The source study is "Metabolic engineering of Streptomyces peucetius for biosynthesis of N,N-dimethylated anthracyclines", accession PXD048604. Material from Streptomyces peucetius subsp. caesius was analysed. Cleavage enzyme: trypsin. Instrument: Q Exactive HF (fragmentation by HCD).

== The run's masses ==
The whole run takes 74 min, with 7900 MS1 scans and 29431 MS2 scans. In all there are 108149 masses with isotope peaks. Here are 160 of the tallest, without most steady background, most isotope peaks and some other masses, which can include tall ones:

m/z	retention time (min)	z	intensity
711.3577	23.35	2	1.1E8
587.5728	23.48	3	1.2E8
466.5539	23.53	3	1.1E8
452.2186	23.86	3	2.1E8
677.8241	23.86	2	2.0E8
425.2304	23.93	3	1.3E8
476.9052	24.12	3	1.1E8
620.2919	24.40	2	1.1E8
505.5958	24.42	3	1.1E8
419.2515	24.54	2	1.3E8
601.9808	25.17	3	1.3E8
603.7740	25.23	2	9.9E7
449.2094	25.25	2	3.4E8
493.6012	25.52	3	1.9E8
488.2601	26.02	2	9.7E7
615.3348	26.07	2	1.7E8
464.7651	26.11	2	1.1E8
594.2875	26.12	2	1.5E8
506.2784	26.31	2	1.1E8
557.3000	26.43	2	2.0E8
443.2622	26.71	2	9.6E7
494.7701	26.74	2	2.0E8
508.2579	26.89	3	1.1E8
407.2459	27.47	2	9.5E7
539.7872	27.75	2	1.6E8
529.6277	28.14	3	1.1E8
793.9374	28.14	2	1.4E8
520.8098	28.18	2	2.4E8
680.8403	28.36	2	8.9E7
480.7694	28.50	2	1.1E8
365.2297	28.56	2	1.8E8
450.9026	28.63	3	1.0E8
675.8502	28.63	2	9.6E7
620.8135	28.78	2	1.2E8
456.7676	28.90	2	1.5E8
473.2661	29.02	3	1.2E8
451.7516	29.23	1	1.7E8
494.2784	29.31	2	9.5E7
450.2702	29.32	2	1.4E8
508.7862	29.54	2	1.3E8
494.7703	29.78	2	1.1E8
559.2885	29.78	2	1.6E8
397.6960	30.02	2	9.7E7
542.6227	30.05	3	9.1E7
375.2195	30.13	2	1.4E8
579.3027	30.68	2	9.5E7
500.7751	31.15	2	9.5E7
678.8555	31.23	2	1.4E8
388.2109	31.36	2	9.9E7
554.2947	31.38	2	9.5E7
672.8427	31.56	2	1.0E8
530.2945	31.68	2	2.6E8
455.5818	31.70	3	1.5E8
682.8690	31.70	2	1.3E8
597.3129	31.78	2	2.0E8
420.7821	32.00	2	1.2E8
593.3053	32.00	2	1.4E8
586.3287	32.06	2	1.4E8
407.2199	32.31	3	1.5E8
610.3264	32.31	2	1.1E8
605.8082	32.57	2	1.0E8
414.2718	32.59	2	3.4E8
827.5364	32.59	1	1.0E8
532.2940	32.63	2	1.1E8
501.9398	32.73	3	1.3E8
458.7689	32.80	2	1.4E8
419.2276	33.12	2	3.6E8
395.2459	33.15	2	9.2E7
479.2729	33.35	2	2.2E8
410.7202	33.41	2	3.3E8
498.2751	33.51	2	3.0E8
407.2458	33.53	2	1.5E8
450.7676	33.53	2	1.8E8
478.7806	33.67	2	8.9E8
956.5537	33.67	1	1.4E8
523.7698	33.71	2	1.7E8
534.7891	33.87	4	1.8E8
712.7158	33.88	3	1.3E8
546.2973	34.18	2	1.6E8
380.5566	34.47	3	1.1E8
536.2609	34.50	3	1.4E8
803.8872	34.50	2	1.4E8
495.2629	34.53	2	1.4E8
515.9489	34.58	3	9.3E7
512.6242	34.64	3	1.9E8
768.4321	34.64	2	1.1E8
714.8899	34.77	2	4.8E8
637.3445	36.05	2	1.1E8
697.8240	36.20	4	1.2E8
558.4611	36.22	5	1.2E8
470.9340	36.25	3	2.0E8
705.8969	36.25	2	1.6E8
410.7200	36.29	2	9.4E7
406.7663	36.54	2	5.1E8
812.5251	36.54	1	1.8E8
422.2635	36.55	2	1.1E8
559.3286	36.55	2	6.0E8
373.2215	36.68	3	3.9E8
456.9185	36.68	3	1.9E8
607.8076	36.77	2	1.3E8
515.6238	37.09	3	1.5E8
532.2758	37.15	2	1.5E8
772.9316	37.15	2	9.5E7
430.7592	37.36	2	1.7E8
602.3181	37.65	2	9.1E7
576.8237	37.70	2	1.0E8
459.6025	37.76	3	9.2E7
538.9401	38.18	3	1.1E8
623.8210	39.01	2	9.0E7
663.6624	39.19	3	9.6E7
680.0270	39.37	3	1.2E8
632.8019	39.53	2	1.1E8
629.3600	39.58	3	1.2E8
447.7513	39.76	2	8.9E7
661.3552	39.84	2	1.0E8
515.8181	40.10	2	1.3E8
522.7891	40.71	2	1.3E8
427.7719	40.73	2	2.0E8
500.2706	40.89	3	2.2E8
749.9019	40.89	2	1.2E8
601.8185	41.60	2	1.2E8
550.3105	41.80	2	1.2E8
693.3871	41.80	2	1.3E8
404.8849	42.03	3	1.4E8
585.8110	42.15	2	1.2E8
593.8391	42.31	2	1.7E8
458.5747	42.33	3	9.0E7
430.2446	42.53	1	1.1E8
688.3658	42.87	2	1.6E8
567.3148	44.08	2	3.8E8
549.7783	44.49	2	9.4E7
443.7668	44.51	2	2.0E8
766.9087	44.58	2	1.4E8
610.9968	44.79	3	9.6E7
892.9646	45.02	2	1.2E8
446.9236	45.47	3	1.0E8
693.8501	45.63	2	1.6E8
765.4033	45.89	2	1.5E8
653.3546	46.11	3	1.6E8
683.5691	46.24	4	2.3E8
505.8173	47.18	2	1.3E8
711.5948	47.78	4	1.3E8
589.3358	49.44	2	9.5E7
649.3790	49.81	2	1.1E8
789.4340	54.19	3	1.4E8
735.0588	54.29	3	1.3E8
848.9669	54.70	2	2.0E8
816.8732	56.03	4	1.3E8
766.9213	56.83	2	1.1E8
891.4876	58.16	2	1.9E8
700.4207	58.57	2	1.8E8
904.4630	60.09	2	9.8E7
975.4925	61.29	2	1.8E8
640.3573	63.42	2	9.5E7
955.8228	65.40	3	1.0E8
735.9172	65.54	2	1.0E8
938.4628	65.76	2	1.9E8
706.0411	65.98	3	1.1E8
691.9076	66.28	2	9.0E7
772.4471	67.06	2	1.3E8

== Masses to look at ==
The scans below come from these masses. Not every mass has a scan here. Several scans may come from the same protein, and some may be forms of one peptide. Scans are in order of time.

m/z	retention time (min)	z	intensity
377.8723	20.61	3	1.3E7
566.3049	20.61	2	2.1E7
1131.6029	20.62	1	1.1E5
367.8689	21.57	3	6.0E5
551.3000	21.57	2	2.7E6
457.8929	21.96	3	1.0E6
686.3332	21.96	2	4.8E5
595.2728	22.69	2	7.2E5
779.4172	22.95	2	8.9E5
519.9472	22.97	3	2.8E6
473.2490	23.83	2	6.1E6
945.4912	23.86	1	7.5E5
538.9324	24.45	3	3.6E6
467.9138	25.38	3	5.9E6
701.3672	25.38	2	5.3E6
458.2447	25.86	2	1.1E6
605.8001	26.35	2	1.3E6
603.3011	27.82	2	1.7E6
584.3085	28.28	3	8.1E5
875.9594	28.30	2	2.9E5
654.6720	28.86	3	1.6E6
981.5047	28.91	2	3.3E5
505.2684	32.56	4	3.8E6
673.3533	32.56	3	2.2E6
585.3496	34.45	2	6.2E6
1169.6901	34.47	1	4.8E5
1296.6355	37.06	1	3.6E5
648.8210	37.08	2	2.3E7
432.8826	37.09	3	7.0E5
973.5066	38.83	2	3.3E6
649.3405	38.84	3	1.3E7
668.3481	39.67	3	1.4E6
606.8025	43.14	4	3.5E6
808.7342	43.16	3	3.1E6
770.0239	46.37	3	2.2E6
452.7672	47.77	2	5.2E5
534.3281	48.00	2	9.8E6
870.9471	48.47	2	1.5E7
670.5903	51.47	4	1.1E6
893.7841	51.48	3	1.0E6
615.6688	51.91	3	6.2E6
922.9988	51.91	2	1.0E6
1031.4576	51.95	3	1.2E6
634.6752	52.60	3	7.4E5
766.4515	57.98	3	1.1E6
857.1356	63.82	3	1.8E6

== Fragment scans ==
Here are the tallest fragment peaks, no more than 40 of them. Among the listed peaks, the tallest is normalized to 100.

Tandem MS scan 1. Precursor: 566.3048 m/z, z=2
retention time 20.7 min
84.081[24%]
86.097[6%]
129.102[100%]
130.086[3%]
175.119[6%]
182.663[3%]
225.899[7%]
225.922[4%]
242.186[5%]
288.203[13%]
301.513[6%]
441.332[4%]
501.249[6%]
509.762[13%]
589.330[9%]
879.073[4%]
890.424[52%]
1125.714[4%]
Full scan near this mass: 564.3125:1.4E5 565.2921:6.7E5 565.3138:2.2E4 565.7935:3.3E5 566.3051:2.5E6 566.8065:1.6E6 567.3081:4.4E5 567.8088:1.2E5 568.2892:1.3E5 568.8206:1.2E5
Interpretation: LKGEDTAEIR
How sure: almost certain
Fragment annotation:
175.119 → y1
288.203 → y2
589.330 → y5
890.424 → y8
509.762 → y9²⁺
242.186 → b2
501.249 → y9-NH3²⁺
84.081 → immonium K-NH3
86.097 → immonium L/I

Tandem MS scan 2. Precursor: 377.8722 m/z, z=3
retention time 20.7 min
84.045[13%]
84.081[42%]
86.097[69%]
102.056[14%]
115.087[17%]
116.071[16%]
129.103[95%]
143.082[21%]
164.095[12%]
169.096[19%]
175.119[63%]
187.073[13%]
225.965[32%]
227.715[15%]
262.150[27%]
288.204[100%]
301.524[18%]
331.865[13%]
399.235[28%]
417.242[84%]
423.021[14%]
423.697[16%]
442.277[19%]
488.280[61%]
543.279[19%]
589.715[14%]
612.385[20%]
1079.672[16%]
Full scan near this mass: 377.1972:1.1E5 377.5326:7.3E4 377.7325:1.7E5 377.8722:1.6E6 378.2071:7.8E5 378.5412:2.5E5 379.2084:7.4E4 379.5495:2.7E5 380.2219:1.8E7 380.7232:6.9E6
Interpretation: LKGEDTAEIR
How sure: almost certain
Fragment annotation:
175.119 → y1
288.204 → y2
417.242 → y3
488.280 → y4
543.279 → b5
399.235 → y3-H2O
187.073 → internal GE
84.045 → immonium E-H2O
84.081 → immonium K-NH3
86.097 → immonium L/I
102.056 → immonium E

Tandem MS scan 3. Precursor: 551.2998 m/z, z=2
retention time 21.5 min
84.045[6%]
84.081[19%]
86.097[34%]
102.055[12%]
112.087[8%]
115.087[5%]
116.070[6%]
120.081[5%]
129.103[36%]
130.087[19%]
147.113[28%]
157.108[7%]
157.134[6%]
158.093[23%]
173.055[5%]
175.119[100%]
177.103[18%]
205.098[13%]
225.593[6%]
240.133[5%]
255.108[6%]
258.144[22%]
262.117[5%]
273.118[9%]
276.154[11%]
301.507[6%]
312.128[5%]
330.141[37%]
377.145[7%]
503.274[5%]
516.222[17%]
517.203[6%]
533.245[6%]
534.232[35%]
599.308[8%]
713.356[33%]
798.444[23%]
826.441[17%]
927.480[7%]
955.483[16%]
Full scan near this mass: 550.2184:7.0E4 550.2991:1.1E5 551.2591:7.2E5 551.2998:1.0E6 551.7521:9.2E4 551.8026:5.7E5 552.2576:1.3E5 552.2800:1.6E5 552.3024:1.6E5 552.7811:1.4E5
Interpretation: REAIEGGIEK
How sure: highly likely
Fragment annotation:
147.113 → y1
276.154 → y2
503.274 → y5
599.308 → b5
713.356 → b7
826.441 → b8
955.483 → b9
129.103 → y1-H2O
130.087 → y1-NH3
258.144 → y2-H2O
798.444 → y8-H2O
927.480 → y9-H2O
84.045 → immonium E-H2O
84.081 → immonium K-NH3
86.097 → immonium L/I
102.055 → immonium E
112.087 → immonium R-NH3

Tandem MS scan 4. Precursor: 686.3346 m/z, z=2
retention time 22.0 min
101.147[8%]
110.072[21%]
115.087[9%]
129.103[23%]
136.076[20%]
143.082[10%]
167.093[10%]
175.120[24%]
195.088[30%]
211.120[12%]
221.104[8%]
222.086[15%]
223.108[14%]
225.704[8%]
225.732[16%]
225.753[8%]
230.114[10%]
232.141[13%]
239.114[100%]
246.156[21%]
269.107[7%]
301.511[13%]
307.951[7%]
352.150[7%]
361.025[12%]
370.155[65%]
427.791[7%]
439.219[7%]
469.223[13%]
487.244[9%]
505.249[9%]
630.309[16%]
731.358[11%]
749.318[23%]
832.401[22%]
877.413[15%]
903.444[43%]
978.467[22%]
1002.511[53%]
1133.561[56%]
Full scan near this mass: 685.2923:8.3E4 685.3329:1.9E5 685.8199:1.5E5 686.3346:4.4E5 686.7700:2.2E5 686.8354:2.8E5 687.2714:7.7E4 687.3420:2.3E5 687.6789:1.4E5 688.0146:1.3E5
Interpretation: THMVATTGGFHGR
How sure: almost certain
Fragment annotation:
175.120 → y1
232.141 → y2
630.309 → y6
731.358 → y7
832.401 → y8
903.444 → y9
1002.511 → y10
1133.561 → y11
239.114 → b2
370.155 → b3
469.223 → b4
221.104 → b2-H2O
211.120 → a2
167.093 → internal HG-CO
195.088 → internal HG
269.107 → internal HM
110.072 → immonium H

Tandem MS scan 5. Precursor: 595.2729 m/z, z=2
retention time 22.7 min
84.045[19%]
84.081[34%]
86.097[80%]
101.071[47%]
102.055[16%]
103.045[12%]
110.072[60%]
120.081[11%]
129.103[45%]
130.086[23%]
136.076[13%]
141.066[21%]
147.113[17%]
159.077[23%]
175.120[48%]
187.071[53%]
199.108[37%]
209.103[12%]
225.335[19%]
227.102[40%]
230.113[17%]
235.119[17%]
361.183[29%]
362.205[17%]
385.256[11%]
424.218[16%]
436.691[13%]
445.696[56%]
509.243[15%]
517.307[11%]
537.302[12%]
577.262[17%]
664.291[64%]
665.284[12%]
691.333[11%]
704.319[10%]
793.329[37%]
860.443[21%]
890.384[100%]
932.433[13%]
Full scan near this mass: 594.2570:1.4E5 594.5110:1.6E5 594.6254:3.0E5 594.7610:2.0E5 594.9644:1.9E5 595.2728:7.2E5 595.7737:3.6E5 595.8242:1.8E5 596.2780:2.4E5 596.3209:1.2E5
Interpretation: GELPESTDADR
How sure: almost certain
Fragment annotation:
175.120 → y1
361.183 → y3
577.262 → y5
664.291 → y6
793.329 → y7
890.384 → y8
445.696 → y8²⁺
187.071 → b2
436.691 → y8-H2O²⁺
159.077 → a2
199.108 → internal PE-CO
227.102 → internal PE
84.045 → immonium E-H2O
86.097 → immonium L/I
102.055 → immonium E

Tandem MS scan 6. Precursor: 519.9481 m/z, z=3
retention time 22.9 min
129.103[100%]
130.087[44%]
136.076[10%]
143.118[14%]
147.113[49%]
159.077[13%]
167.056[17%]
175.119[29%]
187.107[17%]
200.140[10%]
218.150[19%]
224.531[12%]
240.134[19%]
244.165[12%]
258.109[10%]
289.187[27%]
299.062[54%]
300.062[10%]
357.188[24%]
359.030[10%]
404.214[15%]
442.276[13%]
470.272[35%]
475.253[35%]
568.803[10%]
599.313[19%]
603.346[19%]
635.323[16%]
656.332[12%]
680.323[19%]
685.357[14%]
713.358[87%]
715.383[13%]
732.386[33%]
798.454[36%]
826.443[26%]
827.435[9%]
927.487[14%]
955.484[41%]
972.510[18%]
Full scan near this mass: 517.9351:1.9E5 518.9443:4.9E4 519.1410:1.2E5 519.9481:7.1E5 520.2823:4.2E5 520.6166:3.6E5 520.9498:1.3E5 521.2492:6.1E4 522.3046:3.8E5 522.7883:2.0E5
Compared with scan 3, the neutral mass is about 456.24 Da heavier. The peaks in common include that scan's b5, b7, b8, b9 and y1. Moved by the same mass: scan 3's y2 to 732.386 (y7 here).
Interpretation: REAIEGGIEKADAAK
How sure: almost certain
Fragment annotation:
147.113 → y1
218.150 → y2
289.187 → y3
404.214 → y4
475.253 → y5
603.346 → y6
732.386 → y7
357.188 → b3
470.272 → b4
599.313 → b5
656.332 → b6
713.358 → b7
826.443 → b8
955.484 → b9
635.323 → b12²⁺
129.103 → y1-H2O
130.087 → y1-NH3
200.140 → y2-H2O
568.803 → b11-H2O²⁺
442.276 → a4
927.487 → a9
258.109 → internal ADA

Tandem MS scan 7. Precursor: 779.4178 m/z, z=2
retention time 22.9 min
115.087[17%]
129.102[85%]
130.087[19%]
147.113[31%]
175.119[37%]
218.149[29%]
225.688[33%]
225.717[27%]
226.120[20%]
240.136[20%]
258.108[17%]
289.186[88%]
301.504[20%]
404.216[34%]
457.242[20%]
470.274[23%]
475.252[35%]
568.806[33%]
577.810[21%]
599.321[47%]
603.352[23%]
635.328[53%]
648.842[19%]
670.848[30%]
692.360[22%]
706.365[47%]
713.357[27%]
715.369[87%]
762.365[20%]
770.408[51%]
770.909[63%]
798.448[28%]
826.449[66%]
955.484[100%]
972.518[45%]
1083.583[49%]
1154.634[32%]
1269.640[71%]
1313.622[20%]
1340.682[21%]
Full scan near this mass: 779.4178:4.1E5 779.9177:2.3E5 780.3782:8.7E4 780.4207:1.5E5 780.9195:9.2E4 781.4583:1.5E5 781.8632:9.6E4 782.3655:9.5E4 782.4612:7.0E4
The same neutral mass as scan 6, in a different charge state and at about the same time. The peaks in common include that scan's b9, b12²⁺, y1, y2, y3, y4, y5 and y6.
Interpretation: REAIEGGIEKADAAK
How sure: almost certain
Fragment annotation:
147.113 → y1
218.149 → y2
289.186 → y3
404.216 → y4
475.252 → y5
603.352 → y6
470.274 → b4
599.321 → b5
713.357 → b7
826.449 → b8
955.484 → b9
1083.583 → b10
1154.634 → b11
577.810 → b11²⁺
1269.640 → b12
635.328 → b12²⁺
1340.682 → b13
670.848 → b13²⁺
706.365 → b14²⁺
129.102 → y1-H2O
130.087 → y1-NH3
457.242 → y5-H2O
715.369 → y7-NH3
692.360 → y14-H2O²⁺
568.806 → b11-H2O²⁺
798.448 → a8
770.408 → p-H2O²⁺
770.909 → p-NH3²⁺
258.108 → internal ADA

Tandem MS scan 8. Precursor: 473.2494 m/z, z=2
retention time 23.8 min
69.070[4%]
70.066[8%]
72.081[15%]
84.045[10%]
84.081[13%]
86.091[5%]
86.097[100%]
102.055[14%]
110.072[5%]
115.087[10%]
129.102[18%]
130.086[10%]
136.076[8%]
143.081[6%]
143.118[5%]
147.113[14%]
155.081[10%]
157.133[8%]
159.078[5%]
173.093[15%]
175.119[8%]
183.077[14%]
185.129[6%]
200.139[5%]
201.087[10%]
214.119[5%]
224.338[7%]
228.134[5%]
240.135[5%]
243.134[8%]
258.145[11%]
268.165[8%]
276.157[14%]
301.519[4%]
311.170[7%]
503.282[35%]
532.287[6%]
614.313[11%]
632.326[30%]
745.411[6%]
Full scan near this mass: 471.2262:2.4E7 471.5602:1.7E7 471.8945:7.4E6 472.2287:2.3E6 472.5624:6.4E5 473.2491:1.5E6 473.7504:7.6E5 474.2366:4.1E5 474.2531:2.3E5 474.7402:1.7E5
Relative to scan 3, the neutral mass is about 156.10 Da lighter. The peaks in common include scan 3's y1, y2 and y5.
Interpretation: EAIEGGIEK
How sure: almost certain
Fragment annotation:
147.113 → y1
276.157 → y2
503.282 → y5
632.326 → y6
745.411 → y7
201.087 → b2
129.102 → y1-H2O
130.086 → y1-NH3
258.145 → y2-H2O
614.313 → y6-H2O
183.077 → b2-H2O
102.055 → a1
173.093 → a2
157.133 → internal AI-CO
185.129 → internal AI
228.134 → internal GGI
243.134 → internal IE
84.045 → immonium E-H2O
84.081 → immonium K-NH3
86.097 → immonium L/I

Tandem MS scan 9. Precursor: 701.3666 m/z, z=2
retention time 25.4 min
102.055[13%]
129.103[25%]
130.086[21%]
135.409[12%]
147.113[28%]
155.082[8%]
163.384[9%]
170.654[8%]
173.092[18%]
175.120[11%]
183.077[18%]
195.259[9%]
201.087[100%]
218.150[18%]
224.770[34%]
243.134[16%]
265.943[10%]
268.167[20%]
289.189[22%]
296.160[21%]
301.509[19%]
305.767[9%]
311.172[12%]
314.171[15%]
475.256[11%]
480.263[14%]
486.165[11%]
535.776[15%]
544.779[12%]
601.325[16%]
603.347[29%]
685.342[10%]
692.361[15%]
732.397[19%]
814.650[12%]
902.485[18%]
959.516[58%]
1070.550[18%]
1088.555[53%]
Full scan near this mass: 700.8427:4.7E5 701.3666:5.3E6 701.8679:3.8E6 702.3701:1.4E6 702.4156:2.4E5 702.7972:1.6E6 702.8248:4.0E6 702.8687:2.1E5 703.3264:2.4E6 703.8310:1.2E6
Against scan 7, the neutral mass is about 156.10 Da lighter. Shared peaks include that scan's y1, y2, y3, y5 and y6. Shifted by that mass: scan 7's b4 to 314.171 (b3 here).
Interpretation: EAIEGGIEKADAAK
How sure: almost certain
Fragment annotation:
147.113 → y1
218.150 → y2
289.189 → y3
475.256 → y5
603.347 → y6
732.397 → y7
902.485 → y9
959.516 → y10
480.263 → y10²⁺
1088.555 → y11
544.779 → y11²⁺
601.325 → y12²⁺
201.087 → b2
314.171 → b3
129.103 → y1-H2O
130.086 → y1-NH3
1070.550 → y11-H2O
535.776 → y11-H2O²⁺
183.077 → b2-H2O
296.160 → b3-H2O
102.055 → a1
173.092 → a2
692.361 → p-H2O²⁺
243.134 → internal IE

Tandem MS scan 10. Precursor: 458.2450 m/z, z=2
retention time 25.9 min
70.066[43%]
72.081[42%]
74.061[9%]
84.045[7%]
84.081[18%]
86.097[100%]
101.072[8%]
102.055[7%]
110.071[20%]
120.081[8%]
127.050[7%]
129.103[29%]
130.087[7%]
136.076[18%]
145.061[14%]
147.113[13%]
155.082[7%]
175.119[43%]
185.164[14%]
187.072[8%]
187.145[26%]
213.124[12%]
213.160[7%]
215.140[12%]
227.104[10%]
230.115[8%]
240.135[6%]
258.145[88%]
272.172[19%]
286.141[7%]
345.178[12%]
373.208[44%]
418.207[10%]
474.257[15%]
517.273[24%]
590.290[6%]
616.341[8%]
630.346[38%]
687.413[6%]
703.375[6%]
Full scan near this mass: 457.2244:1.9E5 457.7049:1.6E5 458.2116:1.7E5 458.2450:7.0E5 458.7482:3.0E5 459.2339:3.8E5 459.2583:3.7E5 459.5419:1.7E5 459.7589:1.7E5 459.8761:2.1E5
Interpretation: unknown

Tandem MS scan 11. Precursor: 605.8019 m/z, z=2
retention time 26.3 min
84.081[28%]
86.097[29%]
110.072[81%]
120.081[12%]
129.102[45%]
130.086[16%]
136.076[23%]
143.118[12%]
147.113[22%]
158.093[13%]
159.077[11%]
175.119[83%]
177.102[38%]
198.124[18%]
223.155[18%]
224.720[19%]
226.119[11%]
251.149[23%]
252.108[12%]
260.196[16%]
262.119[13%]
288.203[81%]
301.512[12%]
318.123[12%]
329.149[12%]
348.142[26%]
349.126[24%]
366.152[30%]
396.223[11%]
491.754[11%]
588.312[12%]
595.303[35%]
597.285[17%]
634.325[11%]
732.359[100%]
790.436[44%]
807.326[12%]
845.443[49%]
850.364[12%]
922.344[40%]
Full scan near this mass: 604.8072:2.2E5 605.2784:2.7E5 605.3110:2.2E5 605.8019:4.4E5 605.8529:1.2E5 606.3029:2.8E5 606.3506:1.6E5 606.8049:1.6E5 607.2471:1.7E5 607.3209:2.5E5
Interpretation: NNHLHFIC(cam)R
How sure: almost certain
Fragment annotation:
175.119 → y1
595.303 → y4
732.359 → y5
845.443 → y6
491.754 → y7²⁺
366.152 → b3
158.093 → y1-NH3
318.123 → y2-NH3
348.142 → b3-H2O
349.126 → b3-NH3
597.285 → p-NH3²⁺
223.155 → internal HL-CO
251.149 → internal HL
252.108 → internal NH
86.097 → immonium L/I
110.072 → immonium H
120.081 → immonium F

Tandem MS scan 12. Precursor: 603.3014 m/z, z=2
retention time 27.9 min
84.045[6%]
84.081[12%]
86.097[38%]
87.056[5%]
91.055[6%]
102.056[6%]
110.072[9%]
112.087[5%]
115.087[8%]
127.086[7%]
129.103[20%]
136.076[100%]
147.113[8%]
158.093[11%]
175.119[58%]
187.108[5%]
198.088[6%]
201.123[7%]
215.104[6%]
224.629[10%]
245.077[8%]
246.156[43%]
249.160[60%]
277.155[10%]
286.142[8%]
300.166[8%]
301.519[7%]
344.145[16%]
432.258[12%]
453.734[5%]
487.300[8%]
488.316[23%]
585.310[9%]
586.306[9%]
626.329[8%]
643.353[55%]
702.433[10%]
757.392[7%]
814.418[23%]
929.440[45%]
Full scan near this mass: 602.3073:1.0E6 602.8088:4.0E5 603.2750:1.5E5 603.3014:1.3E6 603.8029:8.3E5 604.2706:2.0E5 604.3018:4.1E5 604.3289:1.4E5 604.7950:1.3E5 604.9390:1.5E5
Interpretation: YLDGNPNGSLR
How sure: almost certain
Fragment annotation:
175.119 → y1
432.258 → y4
643.353 → y6
757.392 → y7
814.418 → y8
929.440 → y9
277.155 → b2
158.093 → y1-NH3
626.329 → y6-NH3
249.160 → a2
201.123 → internal SL
286.142 → internal LDG
86.097 → immonium L/I
87.056 → immonium N
112.087 → immonium R-NH3
136.076 → immonium Y

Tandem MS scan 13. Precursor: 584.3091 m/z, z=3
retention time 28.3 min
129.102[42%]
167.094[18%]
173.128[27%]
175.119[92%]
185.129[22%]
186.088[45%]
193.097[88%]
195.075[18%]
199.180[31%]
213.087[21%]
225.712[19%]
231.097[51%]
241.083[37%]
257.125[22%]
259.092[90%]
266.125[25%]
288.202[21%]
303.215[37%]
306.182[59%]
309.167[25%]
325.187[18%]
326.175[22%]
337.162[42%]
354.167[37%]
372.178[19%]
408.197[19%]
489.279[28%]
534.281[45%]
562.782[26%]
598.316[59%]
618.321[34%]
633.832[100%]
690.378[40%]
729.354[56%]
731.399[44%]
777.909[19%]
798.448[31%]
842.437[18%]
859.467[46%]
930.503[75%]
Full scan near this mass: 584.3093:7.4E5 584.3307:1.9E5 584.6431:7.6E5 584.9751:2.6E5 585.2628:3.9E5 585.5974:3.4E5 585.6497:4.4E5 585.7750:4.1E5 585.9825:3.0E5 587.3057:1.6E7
Interpretation: EEIIAAGHAQIEADRK
How sure: highly likely
Not ruled out: EEIIAAGHAQLEADRK (less likely)
Mass alone cannot separate the I and L versions.
Fragment annotation, taking the likeliest candidate:
303.215 → y2
489.279 → y4
618.321 → y5
731.399 → y6
859.467 → y7
930.503 → y8
534.281 → y9²⁺
598.316 → y11²⁺
633.832 → y12²⁺
690.378 → y13²⁺
259.092 → b2
372.178 → b3
129.102 → y1-H2O
842.437 → y7-NH3
241.083 → b2-H2O
354.167 → b3-H2O
231.097 → a2
185.129 → internal IA
266.125 → internal AGH
337.162 → internal HAQ

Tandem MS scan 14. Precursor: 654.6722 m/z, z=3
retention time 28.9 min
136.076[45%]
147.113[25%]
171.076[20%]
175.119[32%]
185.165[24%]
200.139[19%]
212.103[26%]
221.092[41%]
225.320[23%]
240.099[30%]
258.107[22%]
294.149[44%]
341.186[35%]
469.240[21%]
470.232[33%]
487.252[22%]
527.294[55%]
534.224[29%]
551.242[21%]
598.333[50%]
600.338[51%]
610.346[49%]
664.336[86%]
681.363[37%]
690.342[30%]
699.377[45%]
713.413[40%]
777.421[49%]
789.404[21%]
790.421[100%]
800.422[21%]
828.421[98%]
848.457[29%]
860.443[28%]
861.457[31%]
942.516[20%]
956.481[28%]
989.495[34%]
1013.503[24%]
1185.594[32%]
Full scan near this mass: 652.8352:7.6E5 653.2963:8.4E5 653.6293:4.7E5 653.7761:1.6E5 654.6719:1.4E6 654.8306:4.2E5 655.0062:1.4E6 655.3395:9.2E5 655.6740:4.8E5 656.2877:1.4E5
Interpretation: LRQEATEQGTAIIQEM(ox)K
How sure: almost certain
Fragment annotation:
147.113 → y1
294.149 → y2
212.103 → y3²⁺
551.242 → y4
664.336 → y5
777.421 → y6
848.457 → y7
527.294 → b4
598.333 → b5
699.377 → b6
828.421 → b7
956.481 → b8
1013.503 → b9
1185.594 → b11
487.252 → y4-CH4SO
534.224 → y4-NH3
600.338 → y5-CH4SO
989.495 → y9-NH3
681.363 → b6-H2O
341.186 → b6-H2O²⁺
470.232 → b8-NH3²⁺
240.099 → internal QE-H2O
258.107 → internal QE

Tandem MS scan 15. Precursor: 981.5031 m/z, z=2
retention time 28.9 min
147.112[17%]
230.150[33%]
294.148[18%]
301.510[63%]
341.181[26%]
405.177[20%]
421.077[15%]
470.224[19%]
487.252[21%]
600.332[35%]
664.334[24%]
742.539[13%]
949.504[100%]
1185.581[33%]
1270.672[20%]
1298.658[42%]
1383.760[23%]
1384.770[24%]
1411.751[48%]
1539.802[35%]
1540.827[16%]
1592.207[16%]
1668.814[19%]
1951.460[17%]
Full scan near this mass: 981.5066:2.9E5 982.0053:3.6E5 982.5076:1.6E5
Same neutral mass as scan 14, in a different charge state and at about the same time. Recurring here: that scan's b11, y1, y2 and y5.
Interpretation: LRQEATEQGTAIIQEM(ox)K
How sure: highly likely
Fragment annotation:
147.112 → y1
294.148 → y2
664.334 → y5
949.504 → y8
1185.581 → b11
1298.658 → b12
1411.751 → b13
1539.802 → b14
230.150 → y2-CH4SO
405.177 → y3-H2O
487.252 → y4-CH4SO
600.332 → y5-CH4SO
470.224 → b8-NH3²⁺
1270.672 → a12
1383.760 → a13
1384.770 → a13 13C

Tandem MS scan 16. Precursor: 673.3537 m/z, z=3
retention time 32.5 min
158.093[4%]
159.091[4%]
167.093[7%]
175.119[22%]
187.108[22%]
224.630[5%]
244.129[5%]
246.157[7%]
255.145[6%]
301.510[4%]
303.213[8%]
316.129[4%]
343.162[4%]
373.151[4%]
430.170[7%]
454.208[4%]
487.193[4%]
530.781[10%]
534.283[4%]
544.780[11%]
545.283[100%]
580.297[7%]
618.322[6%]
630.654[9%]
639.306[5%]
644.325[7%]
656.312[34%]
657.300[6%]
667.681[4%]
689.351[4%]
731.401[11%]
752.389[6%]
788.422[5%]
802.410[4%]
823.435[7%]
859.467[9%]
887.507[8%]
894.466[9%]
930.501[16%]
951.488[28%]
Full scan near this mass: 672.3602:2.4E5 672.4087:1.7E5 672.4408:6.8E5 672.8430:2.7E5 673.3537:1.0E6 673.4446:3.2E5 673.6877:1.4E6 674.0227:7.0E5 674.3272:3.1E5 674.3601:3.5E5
Against scan 13, this peptide measures about 267.13 Da heavier. The peaks in common include that scan's y2, y5, y6, y7, y8 and y9²⁺. Moved by the same mass: that scan's b3 to 639.306 (b5 here).
Interpretation: (pyro)-QREEIIAAGHAQIEADRK
How sure: highly likely
Not ruled out: (pyro)-QREEIIAAGHAQLEADRK (less likely)
Mass alone cannot separate the I and L versions.
Fragment annotation, taking the likeliest candidate:
303.213 → y2
618.322 → y5
731.401 → y6
859.467 → y7
930.501 → y8
534.283 → y9²⁺
639.306 → b5
752.389 → b6
823.435 → b7
894.466 → b8
951.488 → b9
544.780 → b10²⁺
580.297 → b11²⁺
644.325 → b12²⁺
667.681 → p-NH3³⁺

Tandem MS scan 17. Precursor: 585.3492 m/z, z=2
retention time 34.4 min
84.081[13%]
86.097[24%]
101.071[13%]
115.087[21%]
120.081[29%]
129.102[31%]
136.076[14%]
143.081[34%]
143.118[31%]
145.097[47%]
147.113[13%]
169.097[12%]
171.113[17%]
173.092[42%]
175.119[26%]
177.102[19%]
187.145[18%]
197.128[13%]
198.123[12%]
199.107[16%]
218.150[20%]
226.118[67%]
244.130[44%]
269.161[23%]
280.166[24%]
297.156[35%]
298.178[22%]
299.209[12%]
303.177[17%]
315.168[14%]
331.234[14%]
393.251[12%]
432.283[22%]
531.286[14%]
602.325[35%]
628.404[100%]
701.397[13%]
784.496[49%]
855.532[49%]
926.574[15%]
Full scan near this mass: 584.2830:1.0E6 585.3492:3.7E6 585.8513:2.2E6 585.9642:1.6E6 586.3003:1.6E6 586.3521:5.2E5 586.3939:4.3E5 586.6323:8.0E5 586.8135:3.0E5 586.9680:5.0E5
Interpretation: AATAAGVPVTIAK
How sure: almost certain
Fragment annotation:
147.113 → y1
218.150 → y2
331.234 → y3
432.283 → y4
628.404 → y6
784.496 → y8
855.532 → y9
926.574 → y10
143.081 → b2
244.130 → b3
315.168 → b4
129.102 → y1-H2O
226.118 → b3-H2O
297.156 → b4-H2O
115.087 → a2
145.097 → internal AT-CO
173.092 → internal AT
197.128 → internal VP
280.166 → internal PVT-H2O
298.178 → internal PVT
84.081 → immonium K-NH3
86.097 → immonium L/I

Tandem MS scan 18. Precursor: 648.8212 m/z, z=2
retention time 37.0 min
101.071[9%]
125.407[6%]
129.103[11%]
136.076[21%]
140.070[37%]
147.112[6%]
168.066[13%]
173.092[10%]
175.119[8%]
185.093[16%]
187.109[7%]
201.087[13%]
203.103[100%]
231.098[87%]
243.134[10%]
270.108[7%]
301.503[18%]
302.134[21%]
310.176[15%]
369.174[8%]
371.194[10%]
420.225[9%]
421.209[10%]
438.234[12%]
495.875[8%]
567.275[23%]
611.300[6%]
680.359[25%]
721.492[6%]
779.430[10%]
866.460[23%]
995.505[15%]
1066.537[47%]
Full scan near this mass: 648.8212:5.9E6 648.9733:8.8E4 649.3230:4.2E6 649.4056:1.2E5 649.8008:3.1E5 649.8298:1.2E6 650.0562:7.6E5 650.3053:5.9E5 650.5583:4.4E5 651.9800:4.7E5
Interpretation: TEAESVLEQYK
How sure: almost certain
Fragment annotation:
147.112 → y1
310.176 → y2
438.234 → y3
567.275 → y4
680.359 → y5
779.430 → y6
866.460 → y7
995.505 → y8
1066.537 → y9
231.098 → b2
302.134 → b3
129.103 → y1-H2O
420.225 → y3-H2O
421.209 → y3-NH3
203.103 → a2
173.092 → internal EA-CO
187.109 → internal SV
201.087 → internal EA
243.134 → internal LE
371.194 → internal LEQ
101.071 → immonium Q
136.076 → immonium Y

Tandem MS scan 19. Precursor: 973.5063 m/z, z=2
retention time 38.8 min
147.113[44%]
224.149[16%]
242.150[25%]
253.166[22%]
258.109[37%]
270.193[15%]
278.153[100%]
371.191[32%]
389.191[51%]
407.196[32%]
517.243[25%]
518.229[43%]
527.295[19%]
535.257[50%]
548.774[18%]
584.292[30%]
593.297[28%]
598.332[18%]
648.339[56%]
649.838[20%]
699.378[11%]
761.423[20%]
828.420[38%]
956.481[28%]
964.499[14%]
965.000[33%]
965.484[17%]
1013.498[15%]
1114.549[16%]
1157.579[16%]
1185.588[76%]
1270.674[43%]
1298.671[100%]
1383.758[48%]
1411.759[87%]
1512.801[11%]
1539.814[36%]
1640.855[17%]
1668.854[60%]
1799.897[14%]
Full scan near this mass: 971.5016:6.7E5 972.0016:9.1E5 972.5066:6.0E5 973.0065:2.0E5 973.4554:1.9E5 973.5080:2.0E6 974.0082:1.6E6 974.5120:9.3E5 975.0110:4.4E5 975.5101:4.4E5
Relative to scan 15, the neutral mass is about 15.99 Da lighter. Recurring here: scan 15's b11, b12, b13, b14 and y1. Moved by the same mass: scan 15's y2 to 278.153, y5 to 648.339.
Interpretation: LRQEATEQGTAIIQEMK
How sure: almost certain
Fragment annotation:
147.113 → y1
278.153 → y2
407.196 → y3
535.257 → y4
648.339 → y5
761.423 → y6
270.193 → b2
527.295 → b4
598.332 → b5
699.378 → b6
828.420 → b7
956.481 → b8
1013.498 → b9
1114.549 → b10
1185.588 → b11
593.297 → b11²⁺
1298.671 → b12
649.838 → b12²⁺
1411.759 → b13
1539.814 → b14
1668.854 → b15
1799.897 → b16
517.243 → y4-H2O
518.229 → y4-NH3
253.166 → b2-NH3
548.774 → b10-H2O²⁺
584.292 → b11-H2O²⁺
1270.674 → a12
1383.758 → a13
1640.855 → a15
964.499 → p-H2O²⁺
965.000 → p-NH3²⁺
242.150 → internal IQ
258.109 → internal QE
371.191 → internal IQE

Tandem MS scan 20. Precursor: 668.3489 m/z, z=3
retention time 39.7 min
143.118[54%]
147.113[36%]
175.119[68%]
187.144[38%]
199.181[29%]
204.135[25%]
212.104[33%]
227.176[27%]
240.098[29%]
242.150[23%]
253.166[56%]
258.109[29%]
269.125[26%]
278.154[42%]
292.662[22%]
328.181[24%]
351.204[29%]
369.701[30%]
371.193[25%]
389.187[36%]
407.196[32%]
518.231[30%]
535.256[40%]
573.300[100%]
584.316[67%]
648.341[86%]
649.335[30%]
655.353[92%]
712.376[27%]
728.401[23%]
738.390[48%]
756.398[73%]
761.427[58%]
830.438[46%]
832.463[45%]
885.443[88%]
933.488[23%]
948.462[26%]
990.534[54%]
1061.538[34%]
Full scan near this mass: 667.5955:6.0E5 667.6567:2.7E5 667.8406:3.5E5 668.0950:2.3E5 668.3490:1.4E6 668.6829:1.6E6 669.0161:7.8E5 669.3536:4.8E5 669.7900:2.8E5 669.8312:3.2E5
Relative to scan 19, this peptide measures about 57.03 Da heavier. The peaks in common include scan 19's y1, y2, y3, y4, y5 and y6. Moved by the same mass: scan 19's b4 to 584.316, b5 to 655.353, b6 to 756.398, b7 to 885.443.
Interpretation: (cam)-LRQEATEQGTAIIQEMK
How sure: more likely than not
Fragment annotation:
147.113 → y1
278.154 → y2
407.196 → y3
535.256 → y4
648.341 → y5
761.427 → y6
832.463 → y7
990.534 → y9
584.316 → b4
292.662 → b4²⁺
655.353 → b5
328.181 → b5²⁺
756.398 → b6
885.443 → b7
389.187 → y3-H2O
518.231 → y4-NH3
738.390 → b6-H2O
369.701 → b6-H2O²⁺
143.118 → a1
199.181 → internal II-CO
227.176 → internal II
240.098 → internal QE-H2O
242.150 → internal IQ
258.109 → internal QE
371.193 → internal IQE

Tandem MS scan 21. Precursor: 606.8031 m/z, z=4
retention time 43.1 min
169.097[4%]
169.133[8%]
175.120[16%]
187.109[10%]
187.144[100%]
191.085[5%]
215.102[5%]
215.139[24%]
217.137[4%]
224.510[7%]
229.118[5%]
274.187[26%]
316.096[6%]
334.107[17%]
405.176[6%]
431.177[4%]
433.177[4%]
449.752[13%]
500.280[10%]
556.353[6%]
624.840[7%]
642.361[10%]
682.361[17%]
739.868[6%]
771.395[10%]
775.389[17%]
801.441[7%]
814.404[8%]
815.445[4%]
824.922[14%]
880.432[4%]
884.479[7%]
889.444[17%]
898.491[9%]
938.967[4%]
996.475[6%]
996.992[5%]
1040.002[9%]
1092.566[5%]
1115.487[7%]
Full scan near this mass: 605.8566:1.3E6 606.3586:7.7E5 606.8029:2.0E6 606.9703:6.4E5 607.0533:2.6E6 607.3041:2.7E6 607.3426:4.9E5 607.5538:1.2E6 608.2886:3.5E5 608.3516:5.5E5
Interpretation: TLMSDVEVADDRHAIEAAPEVR
How sure: almost certain
Fragment annotation:
175.120 → y1
274.187 → y2
500.280 → y4
642.361 → y6
771.395 → y7
884.479 → y8
1092.566 → y10
624.840 → y11²⁺
682.361 → y12²⁺
739.868 → y13²⁺
775.389 → y14²⁺
824.922 → y15²⁺
889.444 → y16²⁺
938.967 → y17²⁺
996.475 → y18²⁺
1040.002 → y19²⁺
215.139 → b2
880.432 → y16-H2O²⁺
187.144 → a2
169.097 → internal AP
187.109 → internal DV-CO
215.102 → internal DV
229.118 → internal VE
316.096 → internal MSD-H2O
334.107 → internal MSD
431.177 → internal SDVE

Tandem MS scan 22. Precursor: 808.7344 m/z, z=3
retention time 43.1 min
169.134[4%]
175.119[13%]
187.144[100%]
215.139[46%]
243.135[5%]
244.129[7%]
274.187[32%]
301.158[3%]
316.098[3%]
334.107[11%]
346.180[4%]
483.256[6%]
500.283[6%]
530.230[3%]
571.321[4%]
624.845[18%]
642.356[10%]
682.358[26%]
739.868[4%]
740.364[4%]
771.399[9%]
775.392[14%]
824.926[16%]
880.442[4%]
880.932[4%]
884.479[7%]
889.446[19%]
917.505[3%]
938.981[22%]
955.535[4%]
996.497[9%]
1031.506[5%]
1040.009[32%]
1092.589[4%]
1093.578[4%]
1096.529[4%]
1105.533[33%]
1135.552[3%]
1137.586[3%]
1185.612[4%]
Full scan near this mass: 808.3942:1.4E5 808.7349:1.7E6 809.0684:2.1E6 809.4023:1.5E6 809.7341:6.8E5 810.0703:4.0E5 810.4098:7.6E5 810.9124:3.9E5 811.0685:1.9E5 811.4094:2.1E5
The same neutral mass as scan 21, in a different charge state and at about the same time. Shared peaks include scan 21's y12²⁺, y13²⁺, y14²⁺, y15²⁺, y16²⁺, y17²⁺, y18²⁺ and y19²⁺.
Interpretation: TLMSDVEVADDRHAIEAAPEVR
How sure: almost certain
Fragment annotation:
175.119 → y1
274.187 → y2
500.283 → y4
571.321 → y5
642.356 → y6
771.399 → y7
884.479 → y8
1092.589 → y10
624.845 → y11²⁺
682.358 → y12²⁺
739.868 → y13²⁺
775.392 → y14²⁺
824.926 → y15²⁺
889.446 → y16²⁺
938.981 → y17²⁺
996.497 → y18²⁺
1040.009 → y19²⁺
1105.533 → y20²⁺
215.139 → b2
346.180 → b3
483.256 → y4-NH3
880.442 → y16-H2O²⁺
880.932 → y16-NH3²⁺
1031.506 → y19-NH3²⁺
1096.529 → y20-H2O²⁺
530.230 → b5-H2O
187.144 → a2
243.135 → internal IE
316.098 → internal MSD-H2O
334.107 → internal MSD
740.364 → y13²⁺ 13C

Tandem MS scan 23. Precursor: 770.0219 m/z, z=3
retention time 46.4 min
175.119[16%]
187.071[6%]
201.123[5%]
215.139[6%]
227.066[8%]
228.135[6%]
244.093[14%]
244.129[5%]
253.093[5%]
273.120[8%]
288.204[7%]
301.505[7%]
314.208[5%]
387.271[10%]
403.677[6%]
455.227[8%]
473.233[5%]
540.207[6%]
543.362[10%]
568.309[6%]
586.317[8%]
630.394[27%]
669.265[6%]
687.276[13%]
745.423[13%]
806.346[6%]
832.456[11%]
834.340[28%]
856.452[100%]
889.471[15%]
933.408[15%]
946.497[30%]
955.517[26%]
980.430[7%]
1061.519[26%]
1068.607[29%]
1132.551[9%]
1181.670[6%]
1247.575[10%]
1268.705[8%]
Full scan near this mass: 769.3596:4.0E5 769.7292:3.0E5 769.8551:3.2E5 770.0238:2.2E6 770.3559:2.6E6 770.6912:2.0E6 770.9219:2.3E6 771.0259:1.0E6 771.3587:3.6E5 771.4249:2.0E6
Interpretation: GEHDTFFVQDADGGSDSGVVLR
How sure: almost certain
Fragment annotation:
175.119 → y1
288.204 → y2
387.271 → y3
543.362 → y5
630.394 → y6
745.423 → y7
832.456 → y8
889.471 → y9
946.497 → y10
1061.519 → y11
1132.551 → y12
1247.575 → y13
187.071 → b2
540.207 → b5
687.276 → b6
834.340 → b7
933.408 → b8
669.265 → b6-H2O
806.346 → a7
228.135 → internal VQ
244.093 → internal QD
244.129 → internal SGV
253.093 → internal HD
Further peaks fit a co-eluting peptide: SGQSLLVPGELSPTR [z=2] - b3 273.120, b5 473.233, b6 586.317, y8 856.452, y9 955.517, y10 1068.607

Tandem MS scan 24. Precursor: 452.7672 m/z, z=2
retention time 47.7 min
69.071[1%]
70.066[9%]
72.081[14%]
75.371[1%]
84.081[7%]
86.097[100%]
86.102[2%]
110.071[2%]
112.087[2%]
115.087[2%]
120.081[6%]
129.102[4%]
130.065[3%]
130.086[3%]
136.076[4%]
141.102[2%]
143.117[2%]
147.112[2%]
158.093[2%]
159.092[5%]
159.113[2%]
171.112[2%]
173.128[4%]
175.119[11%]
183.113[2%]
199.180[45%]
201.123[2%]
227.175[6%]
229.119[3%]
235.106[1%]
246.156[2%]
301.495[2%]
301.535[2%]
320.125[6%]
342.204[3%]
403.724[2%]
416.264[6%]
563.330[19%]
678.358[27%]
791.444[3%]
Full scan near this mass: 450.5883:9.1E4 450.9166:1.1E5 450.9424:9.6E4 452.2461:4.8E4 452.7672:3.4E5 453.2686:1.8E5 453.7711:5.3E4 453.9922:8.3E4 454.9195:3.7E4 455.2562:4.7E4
Interpretation: LIDFGIAR
How sure: more likely than not
Not ruled out: IIDFGIAR (less likely); LLDFGIAR (less likely)
Mass alone cannot separate the I and L versions.
Fragment annotation, taking the likeliest candidate:
175.119 → y1
246.156 → y2
416.264 → y4
563.330 → y5
678.358 → y6
791.444 → y7
227.175 → b2
342.204 → b3
158.093 → y1-NH3
199.180 → a2
143.117 → internal GI-CO
171.112 → internal GI
201.123 → internal ID-CO
229.119 → internal ID
320.125 → internal DFG
86.097 → immonium L/I
112.087 → immonium R-NH3
120.081 → immonium F

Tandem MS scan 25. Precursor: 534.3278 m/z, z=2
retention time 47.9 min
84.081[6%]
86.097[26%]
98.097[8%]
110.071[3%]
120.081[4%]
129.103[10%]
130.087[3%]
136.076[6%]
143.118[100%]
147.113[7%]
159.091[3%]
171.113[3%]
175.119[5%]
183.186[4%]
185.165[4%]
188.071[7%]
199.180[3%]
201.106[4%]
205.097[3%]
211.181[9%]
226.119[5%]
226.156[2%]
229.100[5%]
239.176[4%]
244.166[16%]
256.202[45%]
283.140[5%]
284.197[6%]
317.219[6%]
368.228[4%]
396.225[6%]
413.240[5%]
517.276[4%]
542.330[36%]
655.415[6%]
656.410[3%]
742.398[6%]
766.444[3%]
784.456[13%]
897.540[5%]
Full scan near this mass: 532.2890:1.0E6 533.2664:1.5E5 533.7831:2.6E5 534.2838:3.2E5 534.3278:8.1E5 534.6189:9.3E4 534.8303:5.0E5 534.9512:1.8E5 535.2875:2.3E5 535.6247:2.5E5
Interpretation: none found

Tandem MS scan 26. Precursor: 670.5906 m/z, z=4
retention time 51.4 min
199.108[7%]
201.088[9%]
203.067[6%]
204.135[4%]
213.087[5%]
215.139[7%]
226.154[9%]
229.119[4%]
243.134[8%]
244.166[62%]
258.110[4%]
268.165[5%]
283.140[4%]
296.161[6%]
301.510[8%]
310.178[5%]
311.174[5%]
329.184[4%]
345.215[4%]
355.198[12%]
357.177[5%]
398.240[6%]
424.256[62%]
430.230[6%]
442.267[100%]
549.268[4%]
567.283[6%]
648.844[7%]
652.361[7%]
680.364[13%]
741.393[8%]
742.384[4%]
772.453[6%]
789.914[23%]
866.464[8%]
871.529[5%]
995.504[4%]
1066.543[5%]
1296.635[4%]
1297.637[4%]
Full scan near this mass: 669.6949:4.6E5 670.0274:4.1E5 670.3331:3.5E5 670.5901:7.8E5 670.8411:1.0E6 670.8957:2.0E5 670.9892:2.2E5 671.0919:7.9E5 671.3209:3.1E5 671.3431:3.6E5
Compared with scan 18, the neutral mass is about 1382.71 Da heavier. The peaks in common include that scan's y2, y4, y5, y7, y8 and y9.
Interpretation: EAIEGGIEKADAAKTEAESVLEQYK
How sure: highly likely
Fragment annotation:
310.178 → y2
567.283 → y4
680.364 → y5
866.464 → y7
995.504 → y8
1066.543 → y9
1296.635 → y11
201.088 → b2
549.268 → y4-H2O
296.161 → b3-H2O
1297.637 → y11 13C

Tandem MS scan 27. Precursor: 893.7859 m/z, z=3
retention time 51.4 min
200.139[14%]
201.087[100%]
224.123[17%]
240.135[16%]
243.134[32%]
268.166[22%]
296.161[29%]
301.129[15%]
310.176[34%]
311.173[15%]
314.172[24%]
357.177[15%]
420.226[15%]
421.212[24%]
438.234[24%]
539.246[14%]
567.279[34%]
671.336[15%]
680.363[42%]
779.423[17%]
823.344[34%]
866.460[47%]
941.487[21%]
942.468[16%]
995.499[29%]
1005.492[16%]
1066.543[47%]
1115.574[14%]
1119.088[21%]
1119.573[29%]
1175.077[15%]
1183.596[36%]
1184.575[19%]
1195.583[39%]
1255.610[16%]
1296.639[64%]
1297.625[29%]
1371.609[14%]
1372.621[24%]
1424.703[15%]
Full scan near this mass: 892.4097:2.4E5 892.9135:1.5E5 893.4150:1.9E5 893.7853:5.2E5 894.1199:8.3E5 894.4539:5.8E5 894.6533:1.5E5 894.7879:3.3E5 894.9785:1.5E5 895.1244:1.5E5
The same neutral mass as scan 26, in a different charge state and at about the same time. Recurring here: scan 26's b2, y2, y4, y5, y7, y8, y9 and y11.
Interpretation: EAIEGGIEKADAAKTEAESVLEQYK
How sure: almost certain
Fragment annotation:
310.176 → y2
438.234 → y3
567.279 → y4
680.363 → y5
779.423 → y6
866.460 → y7
995.499 → y8
1066.543 → y9
1195.583 → y10
1296.639 → y11
1424.703 → y12
1005.492 → y18²⁺
1119.088 → y21²⁺
1183.596 → y22²⁺
201.087 → b2
314.172 → b3
1184.575 → b12
1255.610 → b13
420.226 → y3-H2O
421.212 → y3-NH3
1175.077 → y22-NH3²⁺
296.161 → b3-H2O
539.246 → b6-H2O
200.139 → internal KA
243.134 → internal IE
357.177 → internal IEGG

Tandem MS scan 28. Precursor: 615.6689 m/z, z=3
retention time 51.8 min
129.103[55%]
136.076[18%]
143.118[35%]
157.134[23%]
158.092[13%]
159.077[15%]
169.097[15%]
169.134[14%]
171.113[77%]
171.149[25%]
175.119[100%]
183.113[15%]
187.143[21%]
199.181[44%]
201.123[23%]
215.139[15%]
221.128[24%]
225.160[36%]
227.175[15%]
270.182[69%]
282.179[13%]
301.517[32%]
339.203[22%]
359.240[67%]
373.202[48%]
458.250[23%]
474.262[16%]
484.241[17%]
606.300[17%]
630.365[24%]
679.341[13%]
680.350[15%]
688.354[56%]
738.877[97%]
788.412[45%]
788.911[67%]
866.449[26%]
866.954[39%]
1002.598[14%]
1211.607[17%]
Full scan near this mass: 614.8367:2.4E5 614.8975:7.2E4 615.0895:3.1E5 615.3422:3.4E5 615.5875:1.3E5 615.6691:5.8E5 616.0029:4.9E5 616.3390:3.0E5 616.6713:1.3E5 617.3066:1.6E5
Interpretation: IGVVTFPGTLDDRDALR
How sure: almost certain
Fragment annotation:
175.119 → y1
359.240 → y3
630.365 → y5
373.202 → y6²⁺
688.354 → y12²⁺
738.877 → y13²⁺
788.412 → y14²⁺
866.449 → y16²⁺
171.113 → b2
270.182 → b3
158.092 → y1-NH3
1211.607 → y11-NH3
606.300 → y11-NH3²⁺
143.118 → a2
159.077 → internal GT
183.113 → internal VT-H2O
187.143 → internal TL-CO
201.123 → internal VT
215.139 → internal TL
484.241 → internal PGTLD
788.911 → y14²⁺ 13C
866.954 → y16²⁺ 13C

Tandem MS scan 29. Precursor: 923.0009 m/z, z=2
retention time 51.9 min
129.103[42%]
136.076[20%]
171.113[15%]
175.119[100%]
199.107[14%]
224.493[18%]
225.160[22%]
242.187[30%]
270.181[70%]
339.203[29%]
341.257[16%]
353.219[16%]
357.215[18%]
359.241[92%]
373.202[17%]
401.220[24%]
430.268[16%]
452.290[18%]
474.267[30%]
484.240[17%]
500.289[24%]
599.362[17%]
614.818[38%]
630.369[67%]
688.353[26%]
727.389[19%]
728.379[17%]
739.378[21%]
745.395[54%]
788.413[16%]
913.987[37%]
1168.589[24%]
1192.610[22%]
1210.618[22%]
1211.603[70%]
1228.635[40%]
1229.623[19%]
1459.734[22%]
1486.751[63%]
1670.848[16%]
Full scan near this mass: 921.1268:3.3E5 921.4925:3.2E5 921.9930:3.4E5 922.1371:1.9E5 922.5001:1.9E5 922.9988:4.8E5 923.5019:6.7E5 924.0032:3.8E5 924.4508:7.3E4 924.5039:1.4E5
The same neutral mass as scan 28, at another charge and at about the same time. Recurring here: that scan's b2, b3, y1, y3, y5, y12²⁺ and y14²⁺.
Interpretation: IGVVTFPGTLDDRDALR
How sure: almost certain
Fragment annotation:
175.119 → y1
359.241 → y3
474.267 → y4
630.369 → y5
745.395 → y6
1228.635 → y11
614.818 → y11²⁺
688.353 → y12²⁺
788.413 → y14²⁺
171.113 → b2
270.181 → b3
1486.751 → b14
727.389 → y6-H2O
1210.618 → y11-H2O
1211.603 → y11-NH3
1459.734 → y13-NH3
452.290 → b5-H2O
599.362 → b6-H2O
242.187 → a3
913.987 → p-H2O²⁺
357.215 → internal GVVT
484.240 → internal PGTLD

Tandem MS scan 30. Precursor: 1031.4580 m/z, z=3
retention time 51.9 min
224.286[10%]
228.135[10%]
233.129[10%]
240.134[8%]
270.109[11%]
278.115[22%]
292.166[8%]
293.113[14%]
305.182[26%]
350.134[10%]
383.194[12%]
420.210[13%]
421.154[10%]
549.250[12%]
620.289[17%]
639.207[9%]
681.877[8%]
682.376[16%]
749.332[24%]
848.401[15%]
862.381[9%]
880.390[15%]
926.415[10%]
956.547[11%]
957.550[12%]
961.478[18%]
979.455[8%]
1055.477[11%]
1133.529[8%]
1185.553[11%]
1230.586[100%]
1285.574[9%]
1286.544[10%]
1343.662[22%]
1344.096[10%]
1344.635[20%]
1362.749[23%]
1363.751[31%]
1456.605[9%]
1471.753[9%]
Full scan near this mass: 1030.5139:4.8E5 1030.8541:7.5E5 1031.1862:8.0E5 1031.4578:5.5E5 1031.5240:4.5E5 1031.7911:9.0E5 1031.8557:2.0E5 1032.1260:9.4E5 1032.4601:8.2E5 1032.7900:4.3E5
Interpretation: GGYEGPYC(cam)VGC(cam)EEYKLPGDLVEAEDGTK
How sure: highly likely
Fragment annotation:
305.182 → y3
420.210 → y4
549.250 → y5
620.289 → y6
749.332 → y7
848.401 → y8
961.478 → y9
1133.529 → y11
1230.586 → y12
1343.662 → y13
1471.753 → y14
1055.477 → y19²⁺
278.115 → b3
270.109 → internal PGD
292.166 → internal YK
293.113 → internal YE
350.134 → internal GYE
383.194 → internal LPGD
421.154 → internal PYC(cam)

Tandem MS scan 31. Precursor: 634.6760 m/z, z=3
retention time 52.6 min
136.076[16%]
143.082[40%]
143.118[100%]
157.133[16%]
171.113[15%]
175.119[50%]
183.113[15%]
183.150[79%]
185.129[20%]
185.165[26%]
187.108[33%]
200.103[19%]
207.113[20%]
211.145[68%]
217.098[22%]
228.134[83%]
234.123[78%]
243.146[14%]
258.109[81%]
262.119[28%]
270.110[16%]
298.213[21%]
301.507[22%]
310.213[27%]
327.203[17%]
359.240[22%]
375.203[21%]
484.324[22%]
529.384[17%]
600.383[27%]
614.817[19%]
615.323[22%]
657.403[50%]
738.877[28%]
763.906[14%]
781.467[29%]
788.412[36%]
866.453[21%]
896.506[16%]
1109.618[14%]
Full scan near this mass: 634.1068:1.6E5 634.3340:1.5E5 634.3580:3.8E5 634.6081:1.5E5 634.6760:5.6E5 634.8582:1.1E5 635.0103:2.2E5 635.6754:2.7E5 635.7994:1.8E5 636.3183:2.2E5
Interpretation: (cam)-IGVVTFPGTLDDRDALR
How sure: about even
Fragment annotation:
175.119 → y1
359.240 → y3
614.817 → y11²⁺
738.877 → y13²⁺
788.412 → y14²⁺
866.453 → y16²⁺
171.113 → b1
228.134 → b2
327.203 → b3
143.118 → a1
615.323 → y11²⁺ 13C

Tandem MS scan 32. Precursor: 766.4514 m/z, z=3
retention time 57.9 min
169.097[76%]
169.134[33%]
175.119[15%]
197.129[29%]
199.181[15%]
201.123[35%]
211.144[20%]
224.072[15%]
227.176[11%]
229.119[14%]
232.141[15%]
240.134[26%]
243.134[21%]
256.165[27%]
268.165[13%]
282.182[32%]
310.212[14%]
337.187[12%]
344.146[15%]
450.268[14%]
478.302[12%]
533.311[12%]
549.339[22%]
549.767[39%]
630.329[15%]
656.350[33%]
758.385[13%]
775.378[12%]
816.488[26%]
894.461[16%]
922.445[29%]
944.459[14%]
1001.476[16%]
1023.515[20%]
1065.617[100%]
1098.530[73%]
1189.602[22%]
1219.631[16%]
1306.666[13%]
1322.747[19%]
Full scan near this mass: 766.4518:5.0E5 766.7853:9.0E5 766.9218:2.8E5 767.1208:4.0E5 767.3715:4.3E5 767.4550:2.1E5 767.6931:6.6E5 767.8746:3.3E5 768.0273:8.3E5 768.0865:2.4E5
Interpretation: AALEPALPVIGTVPAIKPAAAGGGR
How sure: highly likely
Fragment annotation:
175.119 → y1
232.141 → y2
656.350 → y8
1065.617 → y12
533.311 → y12²⁺
1322.747 → y15
816.488 → y18²⁺
256.165 → b3
240.134 → internal PAA
268.165 → internal VPA
282.182 → internal PAL
310.212 → internal LPV
478.302 → internal PALPV

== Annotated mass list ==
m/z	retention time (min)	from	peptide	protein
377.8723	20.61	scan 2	LKGEDTAEIR	-
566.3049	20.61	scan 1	LKGEDTAEIR	-
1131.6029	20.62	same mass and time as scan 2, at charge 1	LKGEDTAEIR	-
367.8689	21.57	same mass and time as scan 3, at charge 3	REAIEGGIEK	atpF
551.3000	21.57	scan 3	REAIEGGIEK	atpF
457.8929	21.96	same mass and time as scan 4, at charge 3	THMVATTGGFHGR	-
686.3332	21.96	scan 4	THMVATTGGFHGR	-
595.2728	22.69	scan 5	GELPESTDADR	-
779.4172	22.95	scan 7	REAIEGGIEKADAAK	atpF
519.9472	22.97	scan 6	REAIEGGIEKADAAK	atpF
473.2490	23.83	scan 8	EAIEGGIEK	atpF
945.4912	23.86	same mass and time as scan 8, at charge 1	EAIEGGIEK	atpF
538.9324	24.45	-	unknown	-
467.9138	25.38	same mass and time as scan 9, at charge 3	EAIEGGIEKADAAK	atpF
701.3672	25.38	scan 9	EAIEGGIEKADAAK	atpF
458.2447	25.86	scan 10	unknown	-
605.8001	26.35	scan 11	NNHLHFIC(cam)R	purQ
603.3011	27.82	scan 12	YLDGNPNGSLR	purQ
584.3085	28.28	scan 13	EEIIAAGHAQIEADRK	atpF
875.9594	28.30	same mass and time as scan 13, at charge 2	EEIIAAGHAQIEADRK	atpF
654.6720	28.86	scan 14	LRQEATEQGTAIIQEM(ox)K	atpF
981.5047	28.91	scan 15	LRQEATEQGTAIIQEM(ox)K	atpF
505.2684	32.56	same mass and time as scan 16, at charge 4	(pyro)-QREEIIAAGHAQIEADRK	atpF
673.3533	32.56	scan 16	(pyro)-QREEIIAAGHAQIEADRK	atpF
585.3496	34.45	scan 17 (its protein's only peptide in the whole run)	AATAAGVPVTIAK	Phosphocarrier protein HPr (A0ABY6IGD8) (rests on one peptide)
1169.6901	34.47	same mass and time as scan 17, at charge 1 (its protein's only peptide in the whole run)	AATAAGVPVTIAK	Phosphocarrier protein HPr (A0ABY6IGD8) (rests on one peptide)
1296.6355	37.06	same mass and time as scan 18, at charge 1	TEAESVLEQYK	atpF
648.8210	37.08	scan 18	TEAESVLEQYK	atpF
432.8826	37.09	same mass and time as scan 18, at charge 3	TEAESVLEQYK	atpF
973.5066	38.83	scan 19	LRQEATEQGTAIIQEMK	atpF
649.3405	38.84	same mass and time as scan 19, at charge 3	LRQEATEQGTAIIQEMK	atpF
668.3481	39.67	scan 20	(cam)-LRQEATEQGTAIIQEMK (uncertain)	atpF, if the peptide is right
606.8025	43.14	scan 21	TLMSDVEVADDRHAIEAAPEVR	-
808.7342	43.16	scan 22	TLMSDVEVADDRHAIEAAPEVR	-
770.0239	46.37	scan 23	GEHDTFFVQDADGGSDSGVVLR	-
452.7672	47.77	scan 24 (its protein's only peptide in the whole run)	LIDFGIAR (I or L uncertain)	Serine/threonine-protein kinase (A0ABY6IFZ1) (rests on one peptide)
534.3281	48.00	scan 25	unknown	-
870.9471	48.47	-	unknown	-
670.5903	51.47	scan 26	EAIEGGIEKADAAKTEAESVLEQYK	atpF
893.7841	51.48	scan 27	EAIEGGIEKADAAKTEAESVLEQYK	atpF
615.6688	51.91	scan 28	IGVVTFPGTLDDRDALR	purQ
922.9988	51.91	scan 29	IGVVTFPGTLDDRDALR	purQ
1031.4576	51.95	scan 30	GGYEGPYC(cam)VGC(cam)EEYKLPGDLVEAEDGTK	-
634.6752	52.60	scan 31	(cam)-IGVVTFPGTLDDRDALR (only a guess)	purQ, if the peptide is right
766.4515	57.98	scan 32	AALEPALPVIGTVPAIKPAAAGGGR	-
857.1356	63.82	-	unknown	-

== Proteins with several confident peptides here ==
- Scans 3, 6, 7, 8, 9, 13, 14, 15, 16, 18, 19, 26 and 27: 9 peptides of ATP synthase subunit b (atpF, A0ABY6IEN9). These scans cover residues 53-78, 91-107 and 113-130 of its 184 residues. Scan 20 may belong here too.
- Scans 11, 12, 28 and 29: 3 peptides of Phosphoribosylformylglycinamidine synthase subunit PurQ (purQ, A0ABY6I7X8). These scans cover residues 5-21, 106-114 and 168-178 of its 226 residues. Scan 31 may belong here too.